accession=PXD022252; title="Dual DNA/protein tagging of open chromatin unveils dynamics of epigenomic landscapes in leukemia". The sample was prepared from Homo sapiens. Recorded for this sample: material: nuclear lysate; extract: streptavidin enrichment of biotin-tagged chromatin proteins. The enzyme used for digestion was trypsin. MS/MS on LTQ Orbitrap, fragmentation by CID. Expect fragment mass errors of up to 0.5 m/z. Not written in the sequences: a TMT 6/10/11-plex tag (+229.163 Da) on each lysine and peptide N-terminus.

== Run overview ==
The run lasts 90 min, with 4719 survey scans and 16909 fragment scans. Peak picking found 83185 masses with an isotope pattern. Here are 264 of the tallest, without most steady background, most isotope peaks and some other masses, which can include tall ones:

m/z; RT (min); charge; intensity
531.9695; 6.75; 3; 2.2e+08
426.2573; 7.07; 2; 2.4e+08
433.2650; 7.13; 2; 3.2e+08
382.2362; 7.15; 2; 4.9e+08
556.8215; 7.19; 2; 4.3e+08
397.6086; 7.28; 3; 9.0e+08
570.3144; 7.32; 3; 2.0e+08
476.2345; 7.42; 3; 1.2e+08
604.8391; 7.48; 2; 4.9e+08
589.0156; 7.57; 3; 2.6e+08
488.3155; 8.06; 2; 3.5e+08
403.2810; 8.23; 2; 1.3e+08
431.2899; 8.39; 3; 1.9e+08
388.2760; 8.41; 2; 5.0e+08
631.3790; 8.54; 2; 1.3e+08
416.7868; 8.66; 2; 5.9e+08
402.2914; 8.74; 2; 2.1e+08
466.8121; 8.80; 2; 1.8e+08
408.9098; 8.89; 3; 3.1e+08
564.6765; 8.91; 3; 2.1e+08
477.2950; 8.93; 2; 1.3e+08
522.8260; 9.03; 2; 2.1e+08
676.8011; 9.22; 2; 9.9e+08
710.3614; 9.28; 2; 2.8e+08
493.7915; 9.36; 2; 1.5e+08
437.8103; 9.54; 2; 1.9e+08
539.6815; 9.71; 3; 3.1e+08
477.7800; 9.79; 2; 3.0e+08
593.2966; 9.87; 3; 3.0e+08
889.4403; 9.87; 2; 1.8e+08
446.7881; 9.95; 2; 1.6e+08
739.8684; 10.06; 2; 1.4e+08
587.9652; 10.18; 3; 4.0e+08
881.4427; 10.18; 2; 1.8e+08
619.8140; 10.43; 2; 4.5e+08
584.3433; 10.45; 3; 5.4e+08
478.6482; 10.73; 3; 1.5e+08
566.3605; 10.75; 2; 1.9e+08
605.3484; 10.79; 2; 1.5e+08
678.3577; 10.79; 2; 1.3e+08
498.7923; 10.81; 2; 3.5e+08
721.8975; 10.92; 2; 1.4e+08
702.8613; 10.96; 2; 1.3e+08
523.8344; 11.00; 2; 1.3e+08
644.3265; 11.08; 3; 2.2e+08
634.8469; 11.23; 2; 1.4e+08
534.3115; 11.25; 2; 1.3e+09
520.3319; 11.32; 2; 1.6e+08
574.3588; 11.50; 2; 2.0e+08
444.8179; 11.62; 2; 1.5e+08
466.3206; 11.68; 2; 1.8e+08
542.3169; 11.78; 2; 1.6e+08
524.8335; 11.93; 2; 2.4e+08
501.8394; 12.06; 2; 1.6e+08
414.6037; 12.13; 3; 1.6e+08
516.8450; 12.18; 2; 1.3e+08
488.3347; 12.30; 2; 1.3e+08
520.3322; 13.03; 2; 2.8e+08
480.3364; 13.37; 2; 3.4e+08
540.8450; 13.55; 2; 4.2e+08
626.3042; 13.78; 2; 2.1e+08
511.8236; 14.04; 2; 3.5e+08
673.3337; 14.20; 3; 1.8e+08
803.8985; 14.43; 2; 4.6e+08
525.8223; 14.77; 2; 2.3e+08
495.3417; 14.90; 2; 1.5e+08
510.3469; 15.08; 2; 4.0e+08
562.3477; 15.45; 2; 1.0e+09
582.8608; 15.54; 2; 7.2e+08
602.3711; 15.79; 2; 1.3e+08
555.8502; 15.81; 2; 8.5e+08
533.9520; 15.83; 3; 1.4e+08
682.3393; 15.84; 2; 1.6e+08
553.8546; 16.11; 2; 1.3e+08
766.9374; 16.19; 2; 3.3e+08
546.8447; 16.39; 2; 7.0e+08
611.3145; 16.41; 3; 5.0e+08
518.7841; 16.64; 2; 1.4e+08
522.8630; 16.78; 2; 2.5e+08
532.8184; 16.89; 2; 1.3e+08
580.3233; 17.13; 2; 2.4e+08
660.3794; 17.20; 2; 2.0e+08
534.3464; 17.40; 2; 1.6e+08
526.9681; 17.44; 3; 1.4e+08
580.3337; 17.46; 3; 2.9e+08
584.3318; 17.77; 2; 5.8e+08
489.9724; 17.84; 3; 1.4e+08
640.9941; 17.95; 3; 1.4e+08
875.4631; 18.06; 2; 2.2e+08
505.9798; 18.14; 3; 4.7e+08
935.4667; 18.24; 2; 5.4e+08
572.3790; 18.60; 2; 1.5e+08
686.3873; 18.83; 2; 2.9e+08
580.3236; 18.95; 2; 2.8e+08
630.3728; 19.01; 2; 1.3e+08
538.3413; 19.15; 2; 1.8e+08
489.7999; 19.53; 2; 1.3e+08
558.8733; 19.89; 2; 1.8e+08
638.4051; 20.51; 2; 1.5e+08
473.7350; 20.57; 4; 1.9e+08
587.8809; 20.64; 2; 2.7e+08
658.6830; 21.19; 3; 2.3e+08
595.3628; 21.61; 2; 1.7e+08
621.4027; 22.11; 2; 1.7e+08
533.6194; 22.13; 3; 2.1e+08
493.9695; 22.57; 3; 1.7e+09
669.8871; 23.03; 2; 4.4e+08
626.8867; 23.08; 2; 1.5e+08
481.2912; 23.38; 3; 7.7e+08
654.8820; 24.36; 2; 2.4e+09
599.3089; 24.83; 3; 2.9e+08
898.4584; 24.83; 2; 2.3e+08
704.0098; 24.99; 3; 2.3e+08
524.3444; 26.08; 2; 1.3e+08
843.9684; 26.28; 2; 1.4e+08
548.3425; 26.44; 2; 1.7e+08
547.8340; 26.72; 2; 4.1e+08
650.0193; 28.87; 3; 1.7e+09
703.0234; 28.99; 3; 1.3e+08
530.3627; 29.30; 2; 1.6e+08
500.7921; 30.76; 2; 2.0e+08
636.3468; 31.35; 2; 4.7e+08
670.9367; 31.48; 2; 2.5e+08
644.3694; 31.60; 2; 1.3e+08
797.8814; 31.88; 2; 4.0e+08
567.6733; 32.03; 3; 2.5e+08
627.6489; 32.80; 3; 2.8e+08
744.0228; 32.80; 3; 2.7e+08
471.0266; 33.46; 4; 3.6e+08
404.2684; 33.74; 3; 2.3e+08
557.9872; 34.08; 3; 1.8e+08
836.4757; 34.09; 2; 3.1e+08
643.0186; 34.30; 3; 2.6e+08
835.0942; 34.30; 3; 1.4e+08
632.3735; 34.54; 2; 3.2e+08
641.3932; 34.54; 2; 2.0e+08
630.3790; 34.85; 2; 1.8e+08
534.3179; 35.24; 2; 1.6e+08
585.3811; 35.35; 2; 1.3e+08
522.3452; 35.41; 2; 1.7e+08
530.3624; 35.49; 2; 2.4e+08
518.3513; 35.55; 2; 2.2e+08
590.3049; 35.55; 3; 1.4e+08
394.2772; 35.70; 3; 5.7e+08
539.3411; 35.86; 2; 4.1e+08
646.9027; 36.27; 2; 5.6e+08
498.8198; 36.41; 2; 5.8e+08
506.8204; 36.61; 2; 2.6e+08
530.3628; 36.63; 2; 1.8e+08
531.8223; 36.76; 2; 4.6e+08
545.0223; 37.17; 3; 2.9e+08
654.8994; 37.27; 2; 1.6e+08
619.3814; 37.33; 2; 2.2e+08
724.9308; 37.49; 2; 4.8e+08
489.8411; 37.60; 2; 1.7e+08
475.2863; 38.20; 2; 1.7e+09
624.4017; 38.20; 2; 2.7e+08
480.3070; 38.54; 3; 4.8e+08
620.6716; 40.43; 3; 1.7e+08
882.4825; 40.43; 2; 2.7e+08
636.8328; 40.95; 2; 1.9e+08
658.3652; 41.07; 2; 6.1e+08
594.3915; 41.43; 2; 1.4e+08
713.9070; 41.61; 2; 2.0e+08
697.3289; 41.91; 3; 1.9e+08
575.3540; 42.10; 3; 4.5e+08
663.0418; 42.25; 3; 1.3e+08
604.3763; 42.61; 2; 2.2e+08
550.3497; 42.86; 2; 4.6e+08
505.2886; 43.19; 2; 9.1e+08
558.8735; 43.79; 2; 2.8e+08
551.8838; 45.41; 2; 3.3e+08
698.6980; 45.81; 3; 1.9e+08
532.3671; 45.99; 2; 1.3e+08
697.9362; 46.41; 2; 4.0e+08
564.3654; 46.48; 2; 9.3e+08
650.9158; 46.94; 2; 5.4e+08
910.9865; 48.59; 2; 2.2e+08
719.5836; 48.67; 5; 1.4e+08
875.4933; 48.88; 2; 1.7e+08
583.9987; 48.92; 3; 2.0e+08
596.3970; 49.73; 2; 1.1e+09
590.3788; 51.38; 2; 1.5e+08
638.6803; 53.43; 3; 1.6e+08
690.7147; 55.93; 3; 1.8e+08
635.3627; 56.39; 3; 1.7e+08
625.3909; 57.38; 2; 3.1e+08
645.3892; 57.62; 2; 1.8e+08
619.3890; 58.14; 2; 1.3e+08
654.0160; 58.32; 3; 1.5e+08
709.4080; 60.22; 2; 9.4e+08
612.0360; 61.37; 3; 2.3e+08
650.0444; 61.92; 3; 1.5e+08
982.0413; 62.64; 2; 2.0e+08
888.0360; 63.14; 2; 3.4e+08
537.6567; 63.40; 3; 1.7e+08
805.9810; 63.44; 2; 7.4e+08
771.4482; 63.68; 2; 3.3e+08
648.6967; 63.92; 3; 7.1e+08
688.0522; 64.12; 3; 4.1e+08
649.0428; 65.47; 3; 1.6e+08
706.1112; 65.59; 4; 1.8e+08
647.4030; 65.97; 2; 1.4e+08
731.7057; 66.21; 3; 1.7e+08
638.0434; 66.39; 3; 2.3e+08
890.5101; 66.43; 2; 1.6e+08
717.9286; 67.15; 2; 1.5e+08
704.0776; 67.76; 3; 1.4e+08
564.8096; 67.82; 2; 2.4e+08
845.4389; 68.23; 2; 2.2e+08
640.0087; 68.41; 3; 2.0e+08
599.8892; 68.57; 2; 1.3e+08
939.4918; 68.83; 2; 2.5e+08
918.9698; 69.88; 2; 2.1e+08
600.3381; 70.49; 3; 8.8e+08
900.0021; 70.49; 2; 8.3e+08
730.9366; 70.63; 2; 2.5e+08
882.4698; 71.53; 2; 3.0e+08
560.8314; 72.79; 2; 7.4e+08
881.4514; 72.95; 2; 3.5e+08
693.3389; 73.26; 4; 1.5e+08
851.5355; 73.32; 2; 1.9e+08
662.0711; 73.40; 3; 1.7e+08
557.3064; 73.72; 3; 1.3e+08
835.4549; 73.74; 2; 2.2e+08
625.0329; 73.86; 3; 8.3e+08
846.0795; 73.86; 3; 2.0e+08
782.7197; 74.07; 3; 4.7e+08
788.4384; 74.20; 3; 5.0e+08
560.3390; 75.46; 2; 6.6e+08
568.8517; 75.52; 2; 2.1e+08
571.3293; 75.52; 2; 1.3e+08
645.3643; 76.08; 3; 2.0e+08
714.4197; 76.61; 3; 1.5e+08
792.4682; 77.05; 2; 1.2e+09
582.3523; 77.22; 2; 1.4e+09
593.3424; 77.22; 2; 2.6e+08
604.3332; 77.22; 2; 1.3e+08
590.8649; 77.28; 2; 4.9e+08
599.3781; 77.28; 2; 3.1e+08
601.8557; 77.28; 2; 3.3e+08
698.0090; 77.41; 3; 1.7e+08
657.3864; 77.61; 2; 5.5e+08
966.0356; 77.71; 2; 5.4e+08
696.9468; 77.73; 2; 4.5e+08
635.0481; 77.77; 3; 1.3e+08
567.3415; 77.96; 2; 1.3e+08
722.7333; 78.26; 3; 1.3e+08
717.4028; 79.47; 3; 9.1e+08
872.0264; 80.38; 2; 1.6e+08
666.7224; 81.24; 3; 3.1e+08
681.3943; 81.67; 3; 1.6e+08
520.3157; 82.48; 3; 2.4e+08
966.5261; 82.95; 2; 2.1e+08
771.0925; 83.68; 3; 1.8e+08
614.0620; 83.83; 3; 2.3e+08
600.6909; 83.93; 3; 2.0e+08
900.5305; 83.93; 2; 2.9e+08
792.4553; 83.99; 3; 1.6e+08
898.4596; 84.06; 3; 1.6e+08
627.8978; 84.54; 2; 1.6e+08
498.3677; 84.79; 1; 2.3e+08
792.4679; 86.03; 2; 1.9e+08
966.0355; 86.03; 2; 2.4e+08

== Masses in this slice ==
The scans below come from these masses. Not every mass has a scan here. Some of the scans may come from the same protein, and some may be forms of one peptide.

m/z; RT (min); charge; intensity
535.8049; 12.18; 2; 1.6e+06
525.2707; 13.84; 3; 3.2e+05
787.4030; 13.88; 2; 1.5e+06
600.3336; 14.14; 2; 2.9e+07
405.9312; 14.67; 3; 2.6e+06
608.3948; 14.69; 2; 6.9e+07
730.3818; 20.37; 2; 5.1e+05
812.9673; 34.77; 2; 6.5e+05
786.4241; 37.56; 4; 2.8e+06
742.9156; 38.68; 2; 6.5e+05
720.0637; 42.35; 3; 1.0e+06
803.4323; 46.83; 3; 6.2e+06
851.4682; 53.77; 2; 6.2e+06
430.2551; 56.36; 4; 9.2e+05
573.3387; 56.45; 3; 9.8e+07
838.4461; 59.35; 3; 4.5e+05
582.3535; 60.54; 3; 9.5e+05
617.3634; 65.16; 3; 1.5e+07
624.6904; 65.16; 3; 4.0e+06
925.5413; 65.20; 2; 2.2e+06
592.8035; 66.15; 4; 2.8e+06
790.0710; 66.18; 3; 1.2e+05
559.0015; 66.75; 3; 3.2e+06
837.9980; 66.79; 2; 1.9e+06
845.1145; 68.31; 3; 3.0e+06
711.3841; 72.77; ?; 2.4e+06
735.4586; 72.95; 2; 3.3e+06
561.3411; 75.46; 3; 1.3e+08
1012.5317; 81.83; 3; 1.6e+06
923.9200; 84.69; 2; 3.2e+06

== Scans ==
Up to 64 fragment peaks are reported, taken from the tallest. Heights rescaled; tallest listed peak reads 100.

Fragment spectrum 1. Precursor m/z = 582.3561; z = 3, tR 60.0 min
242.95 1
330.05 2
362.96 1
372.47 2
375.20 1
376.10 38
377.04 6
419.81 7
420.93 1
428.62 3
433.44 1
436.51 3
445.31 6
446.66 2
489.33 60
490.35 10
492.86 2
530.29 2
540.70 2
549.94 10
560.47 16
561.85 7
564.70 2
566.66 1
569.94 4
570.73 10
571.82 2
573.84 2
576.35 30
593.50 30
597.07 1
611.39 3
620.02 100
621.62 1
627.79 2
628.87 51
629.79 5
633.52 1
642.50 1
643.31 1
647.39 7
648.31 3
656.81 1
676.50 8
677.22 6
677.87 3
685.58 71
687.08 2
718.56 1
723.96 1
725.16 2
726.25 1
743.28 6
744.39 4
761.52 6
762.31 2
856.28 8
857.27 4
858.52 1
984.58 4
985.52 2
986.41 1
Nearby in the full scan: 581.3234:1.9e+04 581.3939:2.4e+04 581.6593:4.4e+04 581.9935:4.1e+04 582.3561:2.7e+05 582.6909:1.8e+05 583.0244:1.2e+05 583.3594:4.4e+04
What each peak is: 376.10 y1+, 489.33 y2+, 560.47 y3+, 647.39 y4+, 761.52 y5+, 445.31 y6++, 743.28 b5+, 984.58 b7+, 549.94 b8++, 593.50 b9++, 628.87 b10++, 685.58 b11++, 419.81 b6-H2O++, 620.02 b10-H2O++, 676.50 b11-H2O++, 576.35 parent-H2O+++, 377.04 y1+ iso1, 490.35 y2+ iso1, 648.31 y4+ iso1, 985.52 b7+ iso1
Call: IADLTLQNSAIK - 0.99

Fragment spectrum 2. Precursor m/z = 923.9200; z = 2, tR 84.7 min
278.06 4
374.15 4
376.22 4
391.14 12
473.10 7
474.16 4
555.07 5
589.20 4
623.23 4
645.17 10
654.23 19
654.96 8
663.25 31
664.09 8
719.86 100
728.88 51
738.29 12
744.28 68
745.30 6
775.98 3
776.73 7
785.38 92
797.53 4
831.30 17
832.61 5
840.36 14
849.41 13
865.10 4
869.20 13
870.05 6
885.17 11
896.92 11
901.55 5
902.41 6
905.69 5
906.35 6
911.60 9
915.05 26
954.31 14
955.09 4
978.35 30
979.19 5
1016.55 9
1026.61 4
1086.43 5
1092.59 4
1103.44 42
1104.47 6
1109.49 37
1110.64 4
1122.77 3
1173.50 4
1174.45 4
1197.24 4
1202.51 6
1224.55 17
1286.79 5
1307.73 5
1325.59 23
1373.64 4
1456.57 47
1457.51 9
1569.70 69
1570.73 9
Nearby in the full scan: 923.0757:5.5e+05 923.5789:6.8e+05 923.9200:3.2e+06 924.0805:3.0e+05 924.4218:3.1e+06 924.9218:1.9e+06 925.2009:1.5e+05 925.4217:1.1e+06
What each peak is: 278.06 y2+, 391.14 y3+, 623.23 y5+, 738.29 y6+, 869.20 y7+, 1016.55 y8+, 1103.44 y9+, 1202.51 y10+, 645.17 b3+, 744.28 b4+, 831.30 b5+, 978.35 b6+, 1109.49 b7+, 1224.55 b8+, 1325.59 b9+, 1456.57 b10+, 1569.70 b11+, 374.15 y3-NH3+, 1086.43 y9-NH3+, 1092.59 b7-NH3+, 915.05 parent-H2O++, 745.30 b4+ iso1, 870.05 y7+ iso1, 979.19 b6+ iso1, 1104.47 y9+ iso1, 1110.64 b7+ iso1, 1457.51 b10+ iso1, 1570.73 b11+ iso1
Call: DNWVSFMDTMLQM - 0.99

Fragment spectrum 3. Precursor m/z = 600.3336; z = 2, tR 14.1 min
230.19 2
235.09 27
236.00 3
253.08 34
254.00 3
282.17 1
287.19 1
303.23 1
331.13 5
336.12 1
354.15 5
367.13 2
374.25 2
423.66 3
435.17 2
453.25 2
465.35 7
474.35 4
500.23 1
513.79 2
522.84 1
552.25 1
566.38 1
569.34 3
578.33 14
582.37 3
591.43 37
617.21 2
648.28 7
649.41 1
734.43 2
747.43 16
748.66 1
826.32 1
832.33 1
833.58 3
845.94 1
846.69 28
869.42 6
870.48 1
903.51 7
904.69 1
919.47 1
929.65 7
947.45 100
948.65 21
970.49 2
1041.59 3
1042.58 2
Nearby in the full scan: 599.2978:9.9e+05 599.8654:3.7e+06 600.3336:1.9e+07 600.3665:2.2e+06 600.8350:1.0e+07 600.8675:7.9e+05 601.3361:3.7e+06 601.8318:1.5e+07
What each peak is: 253.08 y2+, 354.15 y3+, 453.25 y4+, 869.42 y8+, 331.13 b1+, 648.28 b4+, 747.43 b5+, 947.45 b7+, 235.09 y2-H2O+, 591.43 parent-H2O++, 649.41 b4+ iso1, 870.48 y8+ iso1, 948.65 b7+ iso1
Call: TPGYVVTPH - 0.99

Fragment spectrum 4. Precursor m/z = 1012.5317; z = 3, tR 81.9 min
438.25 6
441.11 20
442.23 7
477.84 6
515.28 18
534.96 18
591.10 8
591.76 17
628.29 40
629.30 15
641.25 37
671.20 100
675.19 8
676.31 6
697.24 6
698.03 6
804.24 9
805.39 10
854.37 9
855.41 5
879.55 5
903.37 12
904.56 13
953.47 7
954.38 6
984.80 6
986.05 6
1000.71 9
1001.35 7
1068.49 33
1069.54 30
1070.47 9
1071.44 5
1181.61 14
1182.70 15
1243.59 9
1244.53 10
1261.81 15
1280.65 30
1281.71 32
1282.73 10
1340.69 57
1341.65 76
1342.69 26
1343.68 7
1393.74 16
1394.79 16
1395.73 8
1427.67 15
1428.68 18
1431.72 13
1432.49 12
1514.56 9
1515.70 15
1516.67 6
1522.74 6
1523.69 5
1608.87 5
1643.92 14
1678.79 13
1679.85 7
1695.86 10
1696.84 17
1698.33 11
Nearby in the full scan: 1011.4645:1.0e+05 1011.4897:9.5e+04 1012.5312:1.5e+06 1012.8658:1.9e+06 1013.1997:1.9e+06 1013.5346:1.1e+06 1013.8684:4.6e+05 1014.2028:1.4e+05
What each peak is: 675.19 y5+, 804.24 y6+, 903.37 y7+, 1243.59 y10+, 1340.69 y11+, 671.20 y11++, 1427.67 y12+, 1514.56 y13+, 984.80 y17++, 879.55 y23+++, 515.28 b3+, 628.29 b4+, 854.37 b6+, 953.47 b7+, 1068.49 b8+, 534.96 b8++, 1181.61 b9+, 1280.65 b10+, 1393.74 b11+, 1608.87 b13+, 805.39 b13++, 1695.86 b14+, 1431.72 b24++, 1001.35 y8-NH3+, 1000.71 b17-H2O++, 629.30 b4+ iso1, 855.41 b6+ iso1, 1394.79 b11+ iso1
Call: GLDIPEVDLVIQSSPPQDVESYIHR - 0.99

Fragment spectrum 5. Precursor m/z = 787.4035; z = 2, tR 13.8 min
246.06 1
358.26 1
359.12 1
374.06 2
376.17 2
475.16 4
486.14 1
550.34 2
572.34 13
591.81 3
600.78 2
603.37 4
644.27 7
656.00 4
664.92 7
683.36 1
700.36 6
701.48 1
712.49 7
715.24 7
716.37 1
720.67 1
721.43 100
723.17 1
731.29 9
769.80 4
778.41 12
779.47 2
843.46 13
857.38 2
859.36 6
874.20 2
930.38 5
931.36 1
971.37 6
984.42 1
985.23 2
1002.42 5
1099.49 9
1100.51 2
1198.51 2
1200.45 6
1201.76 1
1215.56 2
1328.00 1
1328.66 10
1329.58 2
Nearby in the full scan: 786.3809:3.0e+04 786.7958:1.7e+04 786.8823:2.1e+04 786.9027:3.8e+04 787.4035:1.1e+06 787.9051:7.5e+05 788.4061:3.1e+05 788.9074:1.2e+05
What each peak is: 246.06 y2+, 475.16 y4+, 603.37 y5+, 731.29 y6+, 859.36 y7+, 930.38 y8+, 359.12 b1+, 644.27 b4+, 715.24 b5+, 843.46 b6+, 971.37 b7+, 1099.49 b8+, 1200.45 b9+, 1328.66 b10+, 1198.51 y11-NH3+, 778.41 parent-H2O++, 716.37 b5+ iso1, 931.36 y8+ iso1, 1329.58 b10+ iso1
Call: EDGLAQQQTQLN - 0.99

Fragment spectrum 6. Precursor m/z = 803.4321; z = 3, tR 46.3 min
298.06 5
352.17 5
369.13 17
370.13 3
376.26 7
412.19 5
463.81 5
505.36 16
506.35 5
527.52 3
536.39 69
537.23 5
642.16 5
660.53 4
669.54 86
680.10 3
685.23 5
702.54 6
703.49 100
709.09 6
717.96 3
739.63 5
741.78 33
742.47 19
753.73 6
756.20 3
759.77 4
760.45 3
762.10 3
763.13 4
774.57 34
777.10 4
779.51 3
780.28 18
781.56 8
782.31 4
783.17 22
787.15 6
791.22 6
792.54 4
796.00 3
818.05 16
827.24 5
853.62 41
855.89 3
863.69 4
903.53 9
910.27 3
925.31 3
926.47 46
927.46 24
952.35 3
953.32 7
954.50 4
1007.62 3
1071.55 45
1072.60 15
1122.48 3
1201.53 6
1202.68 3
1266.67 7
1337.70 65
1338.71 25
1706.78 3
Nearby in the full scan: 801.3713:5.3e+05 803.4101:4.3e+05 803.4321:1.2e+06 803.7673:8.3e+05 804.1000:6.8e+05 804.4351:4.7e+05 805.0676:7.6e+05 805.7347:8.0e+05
What each peak is: 376.26 y1+, 505.36 y2+, 703.49 y4+, 774.57 y5+, 903.53 y6+, 1071.55 y8+, 536.39 y8++, 741.78 y12++, 926.47 b6+, 1266.67 b9+, 1337.70 b10+, 669.54 b10++, 717.96 b11++, 818.05 b13++, 853.62 b14++, 1007.62 y17-H2O++, 660.53 b10-H2O++, 709.09 b11-H2O++, 506.35 y2+ iso1, 927.46 b6+ iso1, 1072.60 y8+ iso1, 1338.71 b10+ iso1
Call: FQPPQVPDQAPAEAPTEK - 0.99

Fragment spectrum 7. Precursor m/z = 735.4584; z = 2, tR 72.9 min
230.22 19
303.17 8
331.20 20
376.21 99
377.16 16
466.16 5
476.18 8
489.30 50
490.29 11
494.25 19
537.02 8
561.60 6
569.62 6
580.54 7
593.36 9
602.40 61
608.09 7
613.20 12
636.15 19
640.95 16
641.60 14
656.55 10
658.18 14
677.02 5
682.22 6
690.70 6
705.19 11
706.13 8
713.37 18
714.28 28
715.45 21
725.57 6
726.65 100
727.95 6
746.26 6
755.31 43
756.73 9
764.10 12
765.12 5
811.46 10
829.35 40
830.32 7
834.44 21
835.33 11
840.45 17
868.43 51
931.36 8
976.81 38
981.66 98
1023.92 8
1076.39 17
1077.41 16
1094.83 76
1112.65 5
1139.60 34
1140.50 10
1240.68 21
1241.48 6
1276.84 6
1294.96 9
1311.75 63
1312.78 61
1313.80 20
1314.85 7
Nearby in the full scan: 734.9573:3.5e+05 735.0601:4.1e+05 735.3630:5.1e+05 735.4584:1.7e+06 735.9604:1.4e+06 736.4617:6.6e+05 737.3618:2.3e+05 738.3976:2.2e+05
What each peak is: 376.21 y1+, 489.30 y2+, 602.40 y3+, 715.45 y4+, 829.35 y5+, 976.81 y6+, 1139.60 y7+, 331.20 b1+, 494.25 b2+, 755.31 b4+, 868.43 b5+, 981.66 b6+, 476.18 b2-H2O+, 303.17 a1+, 466.16 a2+, 613.20 a3+, 840.45 a5+, 726.65 parent-H2O++, 377.16 y1+ iso1, 490.29 y2+ iso1, 830.32 y5+ iso1, 1140.50 y7+ iso1
Call: TYFNILIK - 0.99

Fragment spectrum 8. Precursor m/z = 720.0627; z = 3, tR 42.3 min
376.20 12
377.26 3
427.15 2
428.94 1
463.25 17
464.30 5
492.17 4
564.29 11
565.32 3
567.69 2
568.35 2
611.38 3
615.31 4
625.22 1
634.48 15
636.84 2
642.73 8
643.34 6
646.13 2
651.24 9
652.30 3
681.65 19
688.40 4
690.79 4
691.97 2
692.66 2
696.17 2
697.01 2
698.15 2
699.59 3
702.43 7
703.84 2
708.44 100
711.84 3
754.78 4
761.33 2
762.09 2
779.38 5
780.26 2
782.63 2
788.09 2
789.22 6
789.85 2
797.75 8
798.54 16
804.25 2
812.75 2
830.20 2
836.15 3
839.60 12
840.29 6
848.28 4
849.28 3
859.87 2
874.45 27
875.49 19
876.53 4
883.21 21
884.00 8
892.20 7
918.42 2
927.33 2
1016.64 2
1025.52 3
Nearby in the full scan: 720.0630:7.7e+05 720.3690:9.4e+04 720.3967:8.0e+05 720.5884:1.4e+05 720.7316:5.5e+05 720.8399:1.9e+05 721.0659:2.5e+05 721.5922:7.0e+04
What each peak is: 376.20 y1+, 463.25 y2+, 564.29 y3+, 651.24 y4+, 779.38 y5+, 642.73 y10++, 492.17 b2+, 688.40 b4+, 874.45 b6+, 611.38 b9++, 839.60 b14-H2O++, 377.26 y1+ iso1, 565.32 y3+ iso1, 652.30 y4+ iso1, 780.26 y5+ iso1, 875.49 b6+ iso1
Call: VYPVSVPYSSAQSTSK - 0.99

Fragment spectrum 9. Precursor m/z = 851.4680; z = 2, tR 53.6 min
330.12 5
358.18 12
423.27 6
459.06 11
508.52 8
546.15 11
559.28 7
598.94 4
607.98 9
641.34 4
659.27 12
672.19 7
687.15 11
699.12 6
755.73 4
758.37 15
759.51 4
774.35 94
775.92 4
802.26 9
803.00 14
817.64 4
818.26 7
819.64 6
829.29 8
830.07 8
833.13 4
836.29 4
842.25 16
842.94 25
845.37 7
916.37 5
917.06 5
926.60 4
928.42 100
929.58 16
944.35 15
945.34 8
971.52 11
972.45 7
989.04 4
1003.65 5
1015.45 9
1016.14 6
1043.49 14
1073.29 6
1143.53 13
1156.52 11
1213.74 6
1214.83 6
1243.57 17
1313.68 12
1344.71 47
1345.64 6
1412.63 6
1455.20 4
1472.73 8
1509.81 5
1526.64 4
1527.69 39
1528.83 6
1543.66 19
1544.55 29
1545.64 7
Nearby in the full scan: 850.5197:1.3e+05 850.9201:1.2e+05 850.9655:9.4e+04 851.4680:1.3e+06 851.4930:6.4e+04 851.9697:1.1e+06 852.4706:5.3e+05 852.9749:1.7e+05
What each peak is: 559.28 y5+, 687.15 y6+, 758.37 y7+, 928.42 y9+, 1043.49 y10+, 1156.52 y11+, 1243.57 y12+, 1344.71 y13+, 358.18 b1+, 459.06 b2+, 546.15 b3+, 659.27 b4+, 774.35 b5+, 845.37 b6+, 944.35 b7+, 1015.45 b8+, 1143.53 b9+, 1313.68 b11+, 1412.63 b12+, 1527.69 b13+, 641.34 b4-H2O+, 1509.81 b13-H2O+, 330.12 a1+, 916.37 a7+, 842.25 parent-H2O++, 759.51 y7+ iso1, 929.58 y9+ iso1, 945.34 b7+ iso1, 1345.64 y13+ iso1, 1528.83 b13+ iso1
Call: QTSLDAVAQAVVDR - 0.99

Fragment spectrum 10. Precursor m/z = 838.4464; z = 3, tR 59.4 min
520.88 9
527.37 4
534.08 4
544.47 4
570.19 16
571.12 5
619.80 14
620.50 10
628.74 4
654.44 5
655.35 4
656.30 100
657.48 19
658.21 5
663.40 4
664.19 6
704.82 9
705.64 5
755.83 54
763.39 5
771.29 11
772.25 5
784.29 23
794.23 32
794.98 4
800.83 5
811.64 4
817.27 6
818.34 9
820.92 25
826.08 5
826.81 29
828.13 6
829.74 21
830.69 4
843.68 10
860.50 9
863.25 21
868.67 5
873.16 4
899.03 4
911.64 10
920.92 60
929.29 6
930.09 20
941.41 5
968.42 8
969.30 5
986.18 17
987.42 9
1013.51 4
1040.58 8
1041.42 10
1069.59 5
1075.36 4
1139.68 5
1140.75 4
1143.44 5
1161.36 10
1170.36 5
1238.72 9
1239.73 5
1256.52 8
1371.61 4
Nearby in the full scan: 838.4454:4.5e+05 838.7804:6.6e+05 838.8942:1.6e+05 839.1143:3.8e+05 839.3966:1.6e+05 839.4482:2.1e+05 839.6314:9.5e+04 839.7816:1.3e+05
What each peak is: 656.30 y6+, 771.29 y7+, 929.29 y9+, 986.18 y10+, 544.47 y11++, 1040.58 b8+, 520.88 b8++, 1139.68 b9+, 1238.72 b10+, 663.40 b11++, 843.68 b15++, 704.82 b12-H2O++, 755.83 b13-H2O++, 920.92 b17-H2O++, 657.48 y6+ iso1, 772.25 y7+ iso1, 1140.75 b9+ iso1, 1239.73 b10+ iso1
Call: TETAPLVVVVSTTGTGDPPDTAR - 0.90

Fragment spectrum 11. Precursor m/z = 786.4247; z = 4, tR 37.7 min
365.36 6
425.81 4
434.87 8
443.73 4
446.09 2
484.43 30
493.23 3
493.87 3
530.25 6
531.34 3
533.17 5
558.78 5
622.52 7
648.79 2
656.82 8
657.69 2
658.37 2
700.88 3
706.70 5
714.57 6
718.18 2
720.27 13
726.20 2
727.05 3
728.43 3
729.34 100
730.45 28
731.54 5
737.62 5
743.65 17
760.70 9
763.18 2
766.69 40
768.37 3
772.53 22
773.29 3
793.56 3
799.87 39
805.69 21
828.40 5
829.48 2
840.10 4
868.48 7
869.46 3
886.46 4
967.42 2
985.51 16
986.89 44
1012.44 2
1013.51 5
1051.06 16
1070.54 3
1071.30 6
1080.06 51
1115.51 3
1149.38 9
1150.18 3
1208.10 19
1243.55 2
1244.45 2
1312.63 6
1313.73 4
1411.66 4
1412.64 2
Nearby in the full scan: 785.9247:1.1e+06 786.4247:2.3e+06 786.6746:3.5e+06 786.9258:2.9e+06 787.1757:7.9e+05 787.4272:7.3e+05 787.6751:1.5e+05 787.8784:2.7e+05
What each peak is: 533.17 y4+, 729.34 y6+, 828.40 y7+, 1080.06 y19++, 720.27 y19+++, 530.25 b4+, 728.43 b6+, 886.46 b8+, 985.51 b9+, 840.10 b15++, 986.89 b18++, 1051.06 b19++, 799.87 y22-H2O+++, 868.48 b8-H2O+, 1149.38 b21-H2O++, 1208.10 y22++ or b22++, 531.34 b4+ iso1, 730.45 y6+ iso1, 829.48 y7+ iso1, 869.46 b8-H2O+ iso1
Call: TAGAPTGTVPQQLQVHGVQQSVPVTQER - 0.90

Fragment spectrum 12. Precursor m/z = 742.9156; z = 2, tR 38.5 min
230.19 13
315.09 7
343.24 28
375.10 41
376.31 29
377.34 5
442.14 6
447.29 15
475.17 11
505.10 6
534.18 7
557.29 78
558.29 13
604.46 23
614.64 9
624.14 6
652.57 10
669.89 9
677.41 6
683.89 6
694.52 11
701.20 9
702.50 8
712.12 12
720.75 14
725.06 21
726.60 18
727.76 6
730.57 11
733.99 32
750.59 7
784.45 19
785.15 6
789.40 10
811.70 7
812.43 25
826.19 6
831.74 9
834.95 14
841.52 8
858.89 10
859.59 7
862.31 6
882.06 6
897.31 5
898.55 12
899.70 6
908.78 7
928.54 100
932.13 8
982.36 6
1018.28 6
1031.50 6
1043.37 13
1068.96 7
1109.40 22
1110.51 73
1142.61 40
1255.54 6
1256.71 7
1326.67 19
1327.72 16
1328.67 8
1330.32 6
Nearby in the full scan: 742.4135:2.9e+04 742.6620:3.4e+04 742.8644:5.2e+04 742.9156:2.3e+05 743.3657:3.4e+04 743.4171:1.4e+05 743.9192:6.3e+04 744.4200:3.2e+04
What each peak is: 375.10 y3+, 701.20 y6+, 928.54 y9+, 1043.37 y10+, 1142.61 y11+, 343.24 b1+, 442.14 b2+, 557.29 b3+, 784.45 b6+, 898.55 b7+, 1110.51 b9+, 315.09 a1+, 733.99 parent-H2O++, 558.29 b3+ iso1, 899.70 b7+ iso1
Call: IVDGGINPDSLR - 0.99

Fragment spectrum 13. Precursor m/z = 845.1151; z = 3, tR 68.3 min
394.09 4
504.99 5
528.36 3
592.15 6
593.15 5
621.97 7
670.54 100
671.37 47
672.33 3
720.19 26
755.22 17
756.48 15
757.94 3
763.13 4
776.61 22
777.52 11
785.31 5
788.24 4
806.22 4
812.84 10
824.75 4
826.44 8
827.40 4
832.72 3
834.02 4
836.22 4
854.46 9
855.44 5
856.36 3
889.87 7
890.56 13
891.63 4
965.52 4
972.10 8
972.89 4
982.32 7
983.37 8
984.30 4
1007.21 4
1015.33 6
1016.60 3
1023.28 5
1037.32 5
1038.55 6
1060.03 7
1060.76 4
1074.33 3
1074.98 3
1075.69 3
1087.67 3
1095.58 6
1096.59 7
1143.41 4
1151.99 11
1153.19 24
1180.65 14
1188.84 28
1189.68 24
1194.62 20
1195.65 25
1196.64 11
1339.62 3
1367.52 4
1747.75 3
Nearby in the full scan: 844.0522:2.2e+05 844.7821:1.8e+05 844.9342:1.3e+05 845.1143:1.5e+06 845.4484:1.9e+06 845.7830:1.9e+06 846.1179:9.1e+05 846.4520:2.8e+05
What each peak is: 592.15 y6+, 755.22 y7+, 854.46 y8+, 982.32 y9+, 1095.58 y10+, 1194.62 y11+, 1339.62 b10+, 670.54 b10++, 720.19 b11++, 776.61 b12++, 889.87 b14++, 1151.99 b19++, 855.44 y8+ iso1
Call: WSQRPAVIGDVLQVYSGSEGR - 0.99

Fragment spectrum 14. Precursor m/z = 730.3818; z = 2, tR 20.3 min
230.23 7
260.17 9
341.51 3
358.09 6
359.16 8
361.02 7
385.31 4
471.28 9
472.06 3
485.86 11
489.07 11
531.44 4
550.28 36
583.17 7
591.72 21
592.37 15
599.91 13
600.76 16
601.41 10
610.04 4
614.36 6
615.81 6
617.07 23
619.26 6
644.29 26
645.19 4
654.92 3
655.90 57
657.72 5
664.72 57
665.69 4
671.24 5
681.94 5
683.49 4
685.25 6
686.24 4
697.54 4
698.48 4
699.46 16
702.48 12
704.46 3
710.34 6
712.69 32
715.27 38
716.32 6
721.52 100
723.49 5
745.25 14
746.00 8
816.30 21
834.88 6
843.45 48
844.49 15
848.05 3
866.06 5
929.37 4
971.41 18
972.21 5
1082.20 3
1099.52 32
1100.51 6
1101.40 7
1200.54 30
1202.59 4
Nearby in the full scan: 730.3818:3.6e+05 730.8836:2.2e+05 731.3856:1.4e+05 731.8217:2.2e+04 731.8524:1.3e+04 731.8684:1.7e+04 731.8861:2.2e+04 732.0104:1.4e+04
Relative to scan 5, this peptide measures about 114.04 Da lighter. Shared peaks include scan 5's b1+, b4+, b5+, b6+, b7+, b8+ and b9+. Shifted by that mass: scan 5's y4+ to 361.02 (y3+ here), y5+ to 489.07 (y4+ here), y6+ to 617.07 (y5+ here), y7+ to 745.25 (y6+ here), y8+ to 816.30 (y7+ here).
What each peak is: 260.17 y2+, 361.02 y3+, 489.07 y4+, 617.07 y5+, 745.25 y6+, 816.30 y7+, 929.37 y8+, 1101.40 y10+, 359.16 b1+, 644.29 b4+, 715.27 b5+, 843.45 b6+, 971.41 b7+, 1099.52 b8+, 1200.54 b9+, 721.52 parent-H2O++, 645.19 b4+ iso1, 716.32 b5+ iso1, 844.49 b6+ iso1, 1100.51 b8+ iso1
Call: EDGLAQQQTQL - 0.99

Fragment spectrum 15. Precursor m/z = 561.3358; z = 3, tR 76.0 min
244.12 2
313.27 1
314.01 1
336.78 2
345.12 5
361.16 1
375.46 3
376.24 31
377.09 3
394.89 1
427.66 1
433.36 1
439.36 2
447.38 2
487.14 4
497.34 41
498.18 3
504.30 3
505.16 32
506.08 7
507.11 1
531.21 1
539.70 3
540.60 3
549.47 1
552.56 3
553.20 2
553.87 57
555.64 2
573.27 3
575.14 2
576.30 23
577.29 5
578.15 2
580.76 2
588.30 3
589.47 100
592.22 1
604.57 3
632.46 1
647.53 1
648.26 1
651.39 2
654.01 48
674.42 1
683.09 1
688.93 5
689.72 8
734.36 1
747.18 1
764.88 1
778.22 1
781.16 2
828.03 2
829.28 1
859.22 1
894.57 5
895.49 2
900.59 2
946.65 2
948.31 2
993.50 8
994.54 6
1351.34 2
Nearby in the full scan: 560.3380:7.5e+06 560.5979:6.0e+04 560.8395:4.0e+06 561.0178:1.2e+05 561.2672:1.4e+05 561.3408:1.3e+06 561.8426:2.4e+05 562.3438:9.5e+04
What each peak is: 376.24 y1+, 505.16 y2+, 576.30 y3+, 345.12 y4++, 573.27 b3+, 894.57 b6+, 993.50 b7+, 497.34 b7++, 553.87 b8++, 589.47 b9++, 654.01 b10++, 377.09 y1+ iso1, 506.08 y2+ iso1, 577.29 y3+ iso1, 895.49 b6+ iso1, 994.54 b7+ iso1
Call: MVLSSFVLAEK - 0.99

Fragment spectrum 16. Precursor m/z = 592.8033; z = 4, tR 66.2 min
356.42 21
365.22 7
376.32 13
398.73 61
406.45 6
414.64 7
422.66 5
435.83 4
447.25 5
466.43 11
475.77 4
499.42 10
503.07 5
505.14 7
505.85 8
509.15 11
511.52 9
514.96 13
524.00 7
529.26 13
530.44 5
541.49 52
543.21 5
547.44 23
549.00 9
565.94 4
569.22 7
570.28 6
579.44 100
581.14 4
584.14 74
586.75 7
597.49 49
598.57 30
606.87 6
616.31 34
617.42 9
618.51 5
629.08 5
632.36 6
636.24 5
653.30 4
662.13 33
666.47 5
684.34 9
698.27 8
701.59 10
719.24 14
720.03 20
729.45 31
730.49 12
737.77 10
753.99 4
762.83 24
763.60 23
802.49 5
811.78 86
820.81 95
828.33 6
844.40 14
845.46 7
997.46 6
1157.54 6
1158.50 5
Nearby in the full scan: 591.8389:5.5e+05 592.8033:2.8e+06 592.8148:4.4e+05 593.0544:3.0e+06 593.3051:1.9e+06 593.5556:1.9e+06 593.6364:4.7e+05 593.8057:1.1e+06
What each peak is: 569.22 y5+, 698.27 y6+, 499.42 y9++, 549.00 y10++, 597.49 y11++, 398.73 y11+++, 662.13 y12++, 719.24 y13++, 762.83 y14++, 509.15 y14+++, 820.81 y15++, 547.44 y15+++, 529.26 b2+, 616.31 b3+, 729.45 b4+, 844.40 b5+, 466.43 b6++, 1157.54 b8-H2O+, 530.44 b2+ iso1, 617.42 b3+ iso1, 730.49 b4+ iso1, 845.46 b5+ iso1, 1158.50 b8-H2O+ iso1
Call: LWSLDSDEPVADIEGHTVR - 0.99

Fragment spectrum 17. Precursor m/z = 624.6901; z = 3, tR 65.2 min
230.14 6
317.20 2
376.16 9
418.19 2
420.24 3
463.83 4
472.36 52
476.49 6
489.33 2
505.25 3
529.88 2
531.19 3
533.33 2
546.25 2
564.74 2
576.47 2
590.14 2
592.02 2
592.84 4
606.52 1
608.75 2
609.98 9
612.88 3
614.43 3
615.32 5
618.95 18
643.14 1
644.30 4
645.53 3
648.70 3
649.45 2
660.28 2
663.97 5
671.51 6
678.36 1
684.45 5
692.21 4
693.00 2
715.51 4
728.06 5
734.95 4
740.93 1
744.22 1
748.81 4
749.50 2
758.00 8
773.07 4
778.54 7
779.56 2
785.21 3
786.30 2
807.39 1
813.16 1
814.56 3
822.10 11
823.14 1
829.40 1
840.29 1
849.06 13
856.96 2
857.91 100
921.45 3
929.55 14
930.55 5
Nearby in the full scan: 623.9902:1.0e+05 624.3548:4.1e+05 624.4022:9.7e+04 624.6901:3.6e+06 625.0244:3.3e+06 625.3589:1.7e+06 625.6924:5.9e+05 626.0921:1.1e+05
What each peak is: 376.16 y1+, 546.25 y3+, 921.45 y6+, 529.88 y7++, 671.51 y10++, 728.06 y11++, 778.54 y12++, 317.20 b1+, 531.19 b3+, 644.30 b4+, 715.51 b5+, 814.56 b6+, 472.36 y2-NH3+, 618.95 parent-H2O+++
Call: STILAVDNFNGIK and a sodium ion in place of a proton (+21.982 Da), position not fixed by the fragments - 0.90

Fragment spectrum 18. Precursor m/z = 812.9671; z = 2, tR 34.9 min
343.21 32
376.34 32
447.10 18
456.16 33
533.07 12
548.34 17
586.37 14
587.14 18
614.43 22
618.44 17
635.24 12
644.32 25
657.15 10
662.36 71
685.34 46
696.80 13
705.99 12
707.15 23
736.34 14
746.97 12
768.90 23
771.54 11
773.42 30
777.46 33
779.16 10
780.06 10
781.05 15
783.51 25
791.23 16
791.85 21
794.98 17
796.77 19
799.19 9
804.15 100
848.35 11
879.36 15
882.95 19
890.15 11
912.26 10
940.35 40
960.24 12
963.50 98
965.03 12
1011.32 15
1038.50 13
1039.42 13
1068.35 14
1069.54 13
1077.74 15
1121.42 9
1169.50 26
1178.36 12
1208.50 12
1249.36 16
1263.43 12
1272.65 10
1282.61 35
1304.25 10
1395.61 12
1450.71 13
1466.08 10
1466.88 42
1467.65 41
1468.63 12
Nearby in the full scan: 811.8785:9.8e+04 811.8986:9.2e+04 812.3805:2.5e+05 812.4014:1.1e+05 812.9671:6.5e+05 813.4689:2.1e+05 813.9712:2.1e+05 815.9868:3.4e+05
What each peak is: 376.34 y1+, 447.10 y2+, 548.34 y3+, 662.36 y4+, 777.46 y5+, 940.35 y6+, 1011.32 y7+, 1068.35 y8+, 1169.50 y9+, 1282.61 y10+, 343.21 b1+, 456.16 b2+, 614.43 b4+, 685.34 b5+, 848.35 b6+, 963.50 b7+, 644.32 y4-H2O+, 586.37 a4+, 804.15 parent-H2O++
Call: LLTGAYDNTAK - 0.99

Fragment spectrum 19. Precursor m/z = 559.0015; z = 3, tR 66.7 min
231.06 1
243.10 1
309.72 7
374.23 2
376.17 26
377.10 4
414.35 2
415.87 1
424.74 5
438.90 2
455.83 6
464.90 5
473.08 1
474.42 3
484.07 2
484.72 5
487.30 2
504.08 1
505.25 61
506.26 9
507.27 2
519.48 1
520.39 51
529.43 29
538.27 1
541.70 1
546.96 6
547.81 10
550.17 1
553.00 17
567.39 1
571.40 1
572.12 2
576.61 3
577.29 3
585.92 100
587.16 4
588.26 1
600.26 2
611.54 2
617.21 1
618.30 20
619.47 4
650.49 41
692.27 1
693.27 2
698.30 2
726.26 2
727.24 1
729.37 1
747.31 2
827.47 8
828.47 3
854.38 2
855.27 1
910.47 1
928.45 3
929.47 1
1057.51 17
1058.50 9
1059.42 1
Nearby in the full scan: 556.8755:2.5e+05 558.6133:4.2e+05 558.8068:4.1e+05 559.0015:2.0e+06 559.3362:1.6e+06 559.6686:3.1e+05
What each peak is: 376.17 y1+, 505.25 y2+, 618.30 y3+, 309.72 y3++, 424.74 y5++, 827.47 b5+, 414.35 b5++, 928.45 b6+, 464.90 b6++, 1057.51 b7+, 529.43 b7++, 585.92 b8++, 650.49 b9++, 487.30 y2-H2O+, 455.83 b6-H2O++, 520.39 b7-H2O++, 553.00 parent-H2O+++, 377.10 y1+ iso1, 506.26 y2+ iso1, 619.47 y3+ iso1, 828.47 b5+ iso1, 929.47 b6+ iso1, 1058.50 b7+ iso1
Call: IIELETEIEK - 0.99

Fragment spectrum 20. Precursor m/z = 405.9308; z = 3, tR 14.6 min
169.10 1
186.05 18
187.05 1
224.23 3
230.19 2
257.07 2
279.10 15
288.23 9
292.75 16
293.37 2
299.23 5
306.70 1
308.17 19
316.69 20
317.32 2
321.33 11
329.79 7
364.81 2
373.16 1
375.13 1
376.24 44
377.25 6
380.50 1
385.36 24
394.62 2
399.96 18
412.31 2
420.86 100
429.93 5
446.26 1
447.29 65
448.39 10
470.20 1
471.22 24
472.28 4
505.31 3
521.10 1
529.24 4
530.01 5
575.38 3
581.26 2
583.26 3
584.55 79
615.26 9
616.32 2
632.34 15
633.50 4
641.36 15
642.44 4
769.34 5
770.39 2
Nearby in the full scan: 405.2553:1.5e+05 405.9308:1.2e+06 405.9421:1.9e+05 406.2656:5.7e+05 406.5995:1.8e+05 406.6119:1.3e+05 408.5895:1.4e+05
What each peak is: 376.24 y1+, 447.29 y2+, 224.23 y2++, 575.38 y3+, 288.23 y3++, 632.34 y4+, 316.69 y4++, 429.93 y6++, 471.22 b2+, 292.75 b3++, 641.36 b4+, 321.33 b4++, 769.34 b5+, 385.36 b5++, 420.86 b6++, 308.17 y4-NH3++ or y4-H2O++, 399.96 parent-H2O+++, 377.25 y1+ iso1, 448.39 y2+ iso1, 472.28 b2+ iso1, 633.50 y4+ iso1, 642.44 b4+ iso1, 770.39 b5+ iso1
Call: QIIGQAK - 0.99

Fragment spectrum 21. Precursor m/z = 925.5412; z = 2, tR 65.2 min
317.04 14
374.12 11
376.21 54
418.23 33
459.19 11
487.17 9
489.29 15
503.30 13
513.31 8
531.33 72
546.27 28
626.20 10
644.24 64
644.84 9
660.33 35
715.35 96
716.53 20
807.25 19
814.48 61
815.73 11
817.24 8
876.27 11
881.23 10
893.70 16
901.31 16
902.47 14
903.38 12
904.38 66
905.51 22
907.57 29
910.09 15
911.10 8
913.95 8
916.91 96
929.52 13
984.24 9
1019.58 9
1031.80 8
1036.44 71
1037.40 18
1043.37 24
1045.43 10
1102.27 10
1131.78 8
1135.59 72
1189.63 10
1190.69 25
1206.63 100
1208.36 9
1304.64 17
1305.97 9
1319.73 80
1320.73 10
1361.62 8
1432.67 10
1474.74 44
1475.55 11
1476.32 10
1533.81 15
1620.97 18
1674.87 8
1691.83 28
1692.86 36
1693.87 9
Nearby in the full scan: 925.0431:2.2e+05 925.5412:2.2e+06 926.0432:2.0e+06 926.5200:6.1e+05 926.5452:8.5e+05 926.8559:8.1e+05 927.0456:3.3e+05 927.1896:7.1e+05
Against scan 17, this peptide measures about 21.98 Da lighter. Shared peaks include that scan's b1+, b3+, b4+, b5+, b6+, y1+ and y3+.
What each peak is: 376.21 y1+, 489.29 y2+, 546.27 y3+, 660.33 y4+, 1036.44 y7+, 1135.59 y8+, 1206.63 y9+, 1319.73 y10+, 1432.67 y11+, 1533.81 y12+, 317.04 b1+, 418.23 b2+, 531.33 b3+, 644.24 b4+, 715.35 b5+, 814.48 b6+, 929.52 b7+, 1190.69 b9+, 1304.64 b10+, 1361.62 b11+, 1474.74 b12+, 1189.63 y9-NH3+, 513.31 b3-H2O+, 503.30 a3+, 916.91 parent-H2O++, 716.53 b5+ iso1, 1037.40 y7+ iso1, 1320.73 y10+ iso1, 1475.55 b12+ iso1
Call: STILAVDNFNGIK - 0.99

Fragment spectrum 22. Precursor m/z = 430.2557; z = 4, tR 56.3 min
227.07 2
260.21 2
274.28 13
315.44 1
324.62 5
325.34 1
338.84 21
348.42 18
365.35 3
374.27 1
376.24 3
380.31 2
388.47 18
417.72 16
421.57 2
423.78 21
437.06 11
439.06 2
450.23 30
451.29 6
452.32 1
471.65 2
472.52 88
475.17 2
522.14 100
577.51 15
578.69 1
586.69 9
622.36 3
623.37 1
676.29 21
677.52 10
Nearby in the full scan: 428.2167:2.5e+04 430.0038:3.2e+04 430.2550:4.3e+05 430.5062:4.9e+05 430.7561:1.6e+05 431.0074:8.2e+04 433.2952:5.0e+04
What each peak is: 376.24 y1+, 437.06 y5++, 472.52 y6++, 522.14 y7++, 348.42 y7+++, 586.69 y8++, 450.23 b2+, 274.28 b3++, 676.29 b4+, 338.84 b4++, 388.47 b5++, 577.51 y8-H2O++, 423.78 b6++ or y9+++, 451.29 b2+ iso1
Call: GYPEVALHFVK - 0.99

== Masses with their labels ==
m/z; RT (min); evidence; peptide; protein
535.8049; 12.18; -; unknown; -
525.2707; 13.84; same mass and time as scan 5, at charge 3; EDGLAQQQTQLN; FASN
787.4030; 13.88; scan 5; EDGLAQQQTQLN; FASN
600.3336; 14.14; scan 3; TPGYVVTPH; QARS1
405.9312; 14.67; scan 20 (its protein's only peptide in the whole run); QIIGQAK; NDUFA4 (rests on one peptide)
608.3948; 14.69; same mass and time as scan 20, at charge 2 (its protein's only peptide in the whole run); QIIGQAK; NDUFA4 (rests on one peptide)
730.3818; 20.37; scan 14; EDGLAQQQTQL; FASN
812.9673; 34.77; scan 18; LLTGAYDNTAK; PRPF4
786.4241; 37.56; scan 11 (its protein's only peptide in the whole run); TAGAPTGTVPQQLQVHGVQQSVPVTQER; RFX1 (rests on one peptide)
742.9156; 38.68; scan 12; IVDGGINPDSLR; FASN
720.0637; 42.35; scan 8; VYPVSVPYSSAQSTSK; TAB1
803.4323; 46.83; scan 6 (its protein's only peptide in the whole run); FQPPQVPDQAPAEAPTEK; RRP8 (rests on one peptide)
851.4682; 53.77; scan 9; QTSLDAVAQAVVDR; TAB1
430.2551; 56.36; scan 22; GYPEVALHFVK; COPA
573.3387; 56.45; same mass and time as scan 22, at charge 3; GYPEVALHFVK; COPA
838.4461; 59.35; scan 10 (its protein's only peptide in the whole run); TETAPLVVVVSTTGTGDPPDTAR; MTRR (rests on one peptide)
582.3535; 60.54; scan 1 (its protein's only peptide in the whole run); IADLTLQNSAIK; SPICE1 (rests on one peptide)
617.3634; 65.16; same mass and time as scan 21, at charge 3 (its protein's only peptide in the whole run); STILAVDNFNGIK; RBMX2 (rests on one peptide)
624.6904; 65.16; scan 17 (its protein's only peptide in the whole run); STILAVDNFNGIK with a sodium ion in place of a proton (+21.982 Da); the site is not settled; RBMX2 (rests on one peptide)
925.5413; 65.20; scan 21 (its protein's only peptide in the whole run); STILAVDNFNGIK; RBMX2 (rests on one peptide)
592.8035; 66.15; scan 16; LWSLDSDEPVADIEGHTVR; PRPF4
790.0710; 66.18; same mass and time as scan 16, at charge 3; LWSLDSDEPVADIEGHTVR; PRPF4
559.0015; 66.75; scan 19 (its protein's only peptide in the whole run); IIELETEIEK; CPAP (rests on one peptide)
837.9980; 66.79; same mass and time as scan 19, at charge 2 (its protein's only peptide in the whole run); IIELETEIEK; CPAP (rests on one peptide)
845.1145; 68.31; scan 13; WSQRPAVIGDVLQVYSGSEGR; DDX50
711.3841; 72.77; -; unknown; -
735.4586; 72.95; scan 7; TYFNILIK; NRDC
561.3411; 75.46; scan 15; MVLSSFVLAEK; FASN
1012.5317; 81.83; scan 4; GLDIPEVDLVIQSSPPQDVESYIHR; DDX50
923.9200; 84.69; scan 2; DNWVSFMDTMLQM; FASN

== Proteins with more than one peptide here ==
- Scans 2, 5, 12, 14 and 15: 5 peptides of Fatty acid synthase (FASN, P49327). These scans cover residues 90-101, 1024-1036, 2104-2114 and 2207-2218 of its 2511 residues.
- Scans 4 and 13: 2 peptides of ATP-dependent RNA helicase DDX50 (DDX50, Q9BQ39). These scans cover residues 371-391 and 451-475 of its 737 residues.
- Scans 8 and 9: 2 peptides of TGF-beta-activated kinase 1 and MAP3K7-binding protein 1 (TAB1, Q15750). These scans cover residues 320-333 and 387-402 of its 504 residues.
- Scans 16 and 18: 2 peptides of U4/U6 small nuclear ribonucleoprotein Prp4 (PRPF4, O43172). These scans cover residues 307-325 and 465-475 of its 522 residues.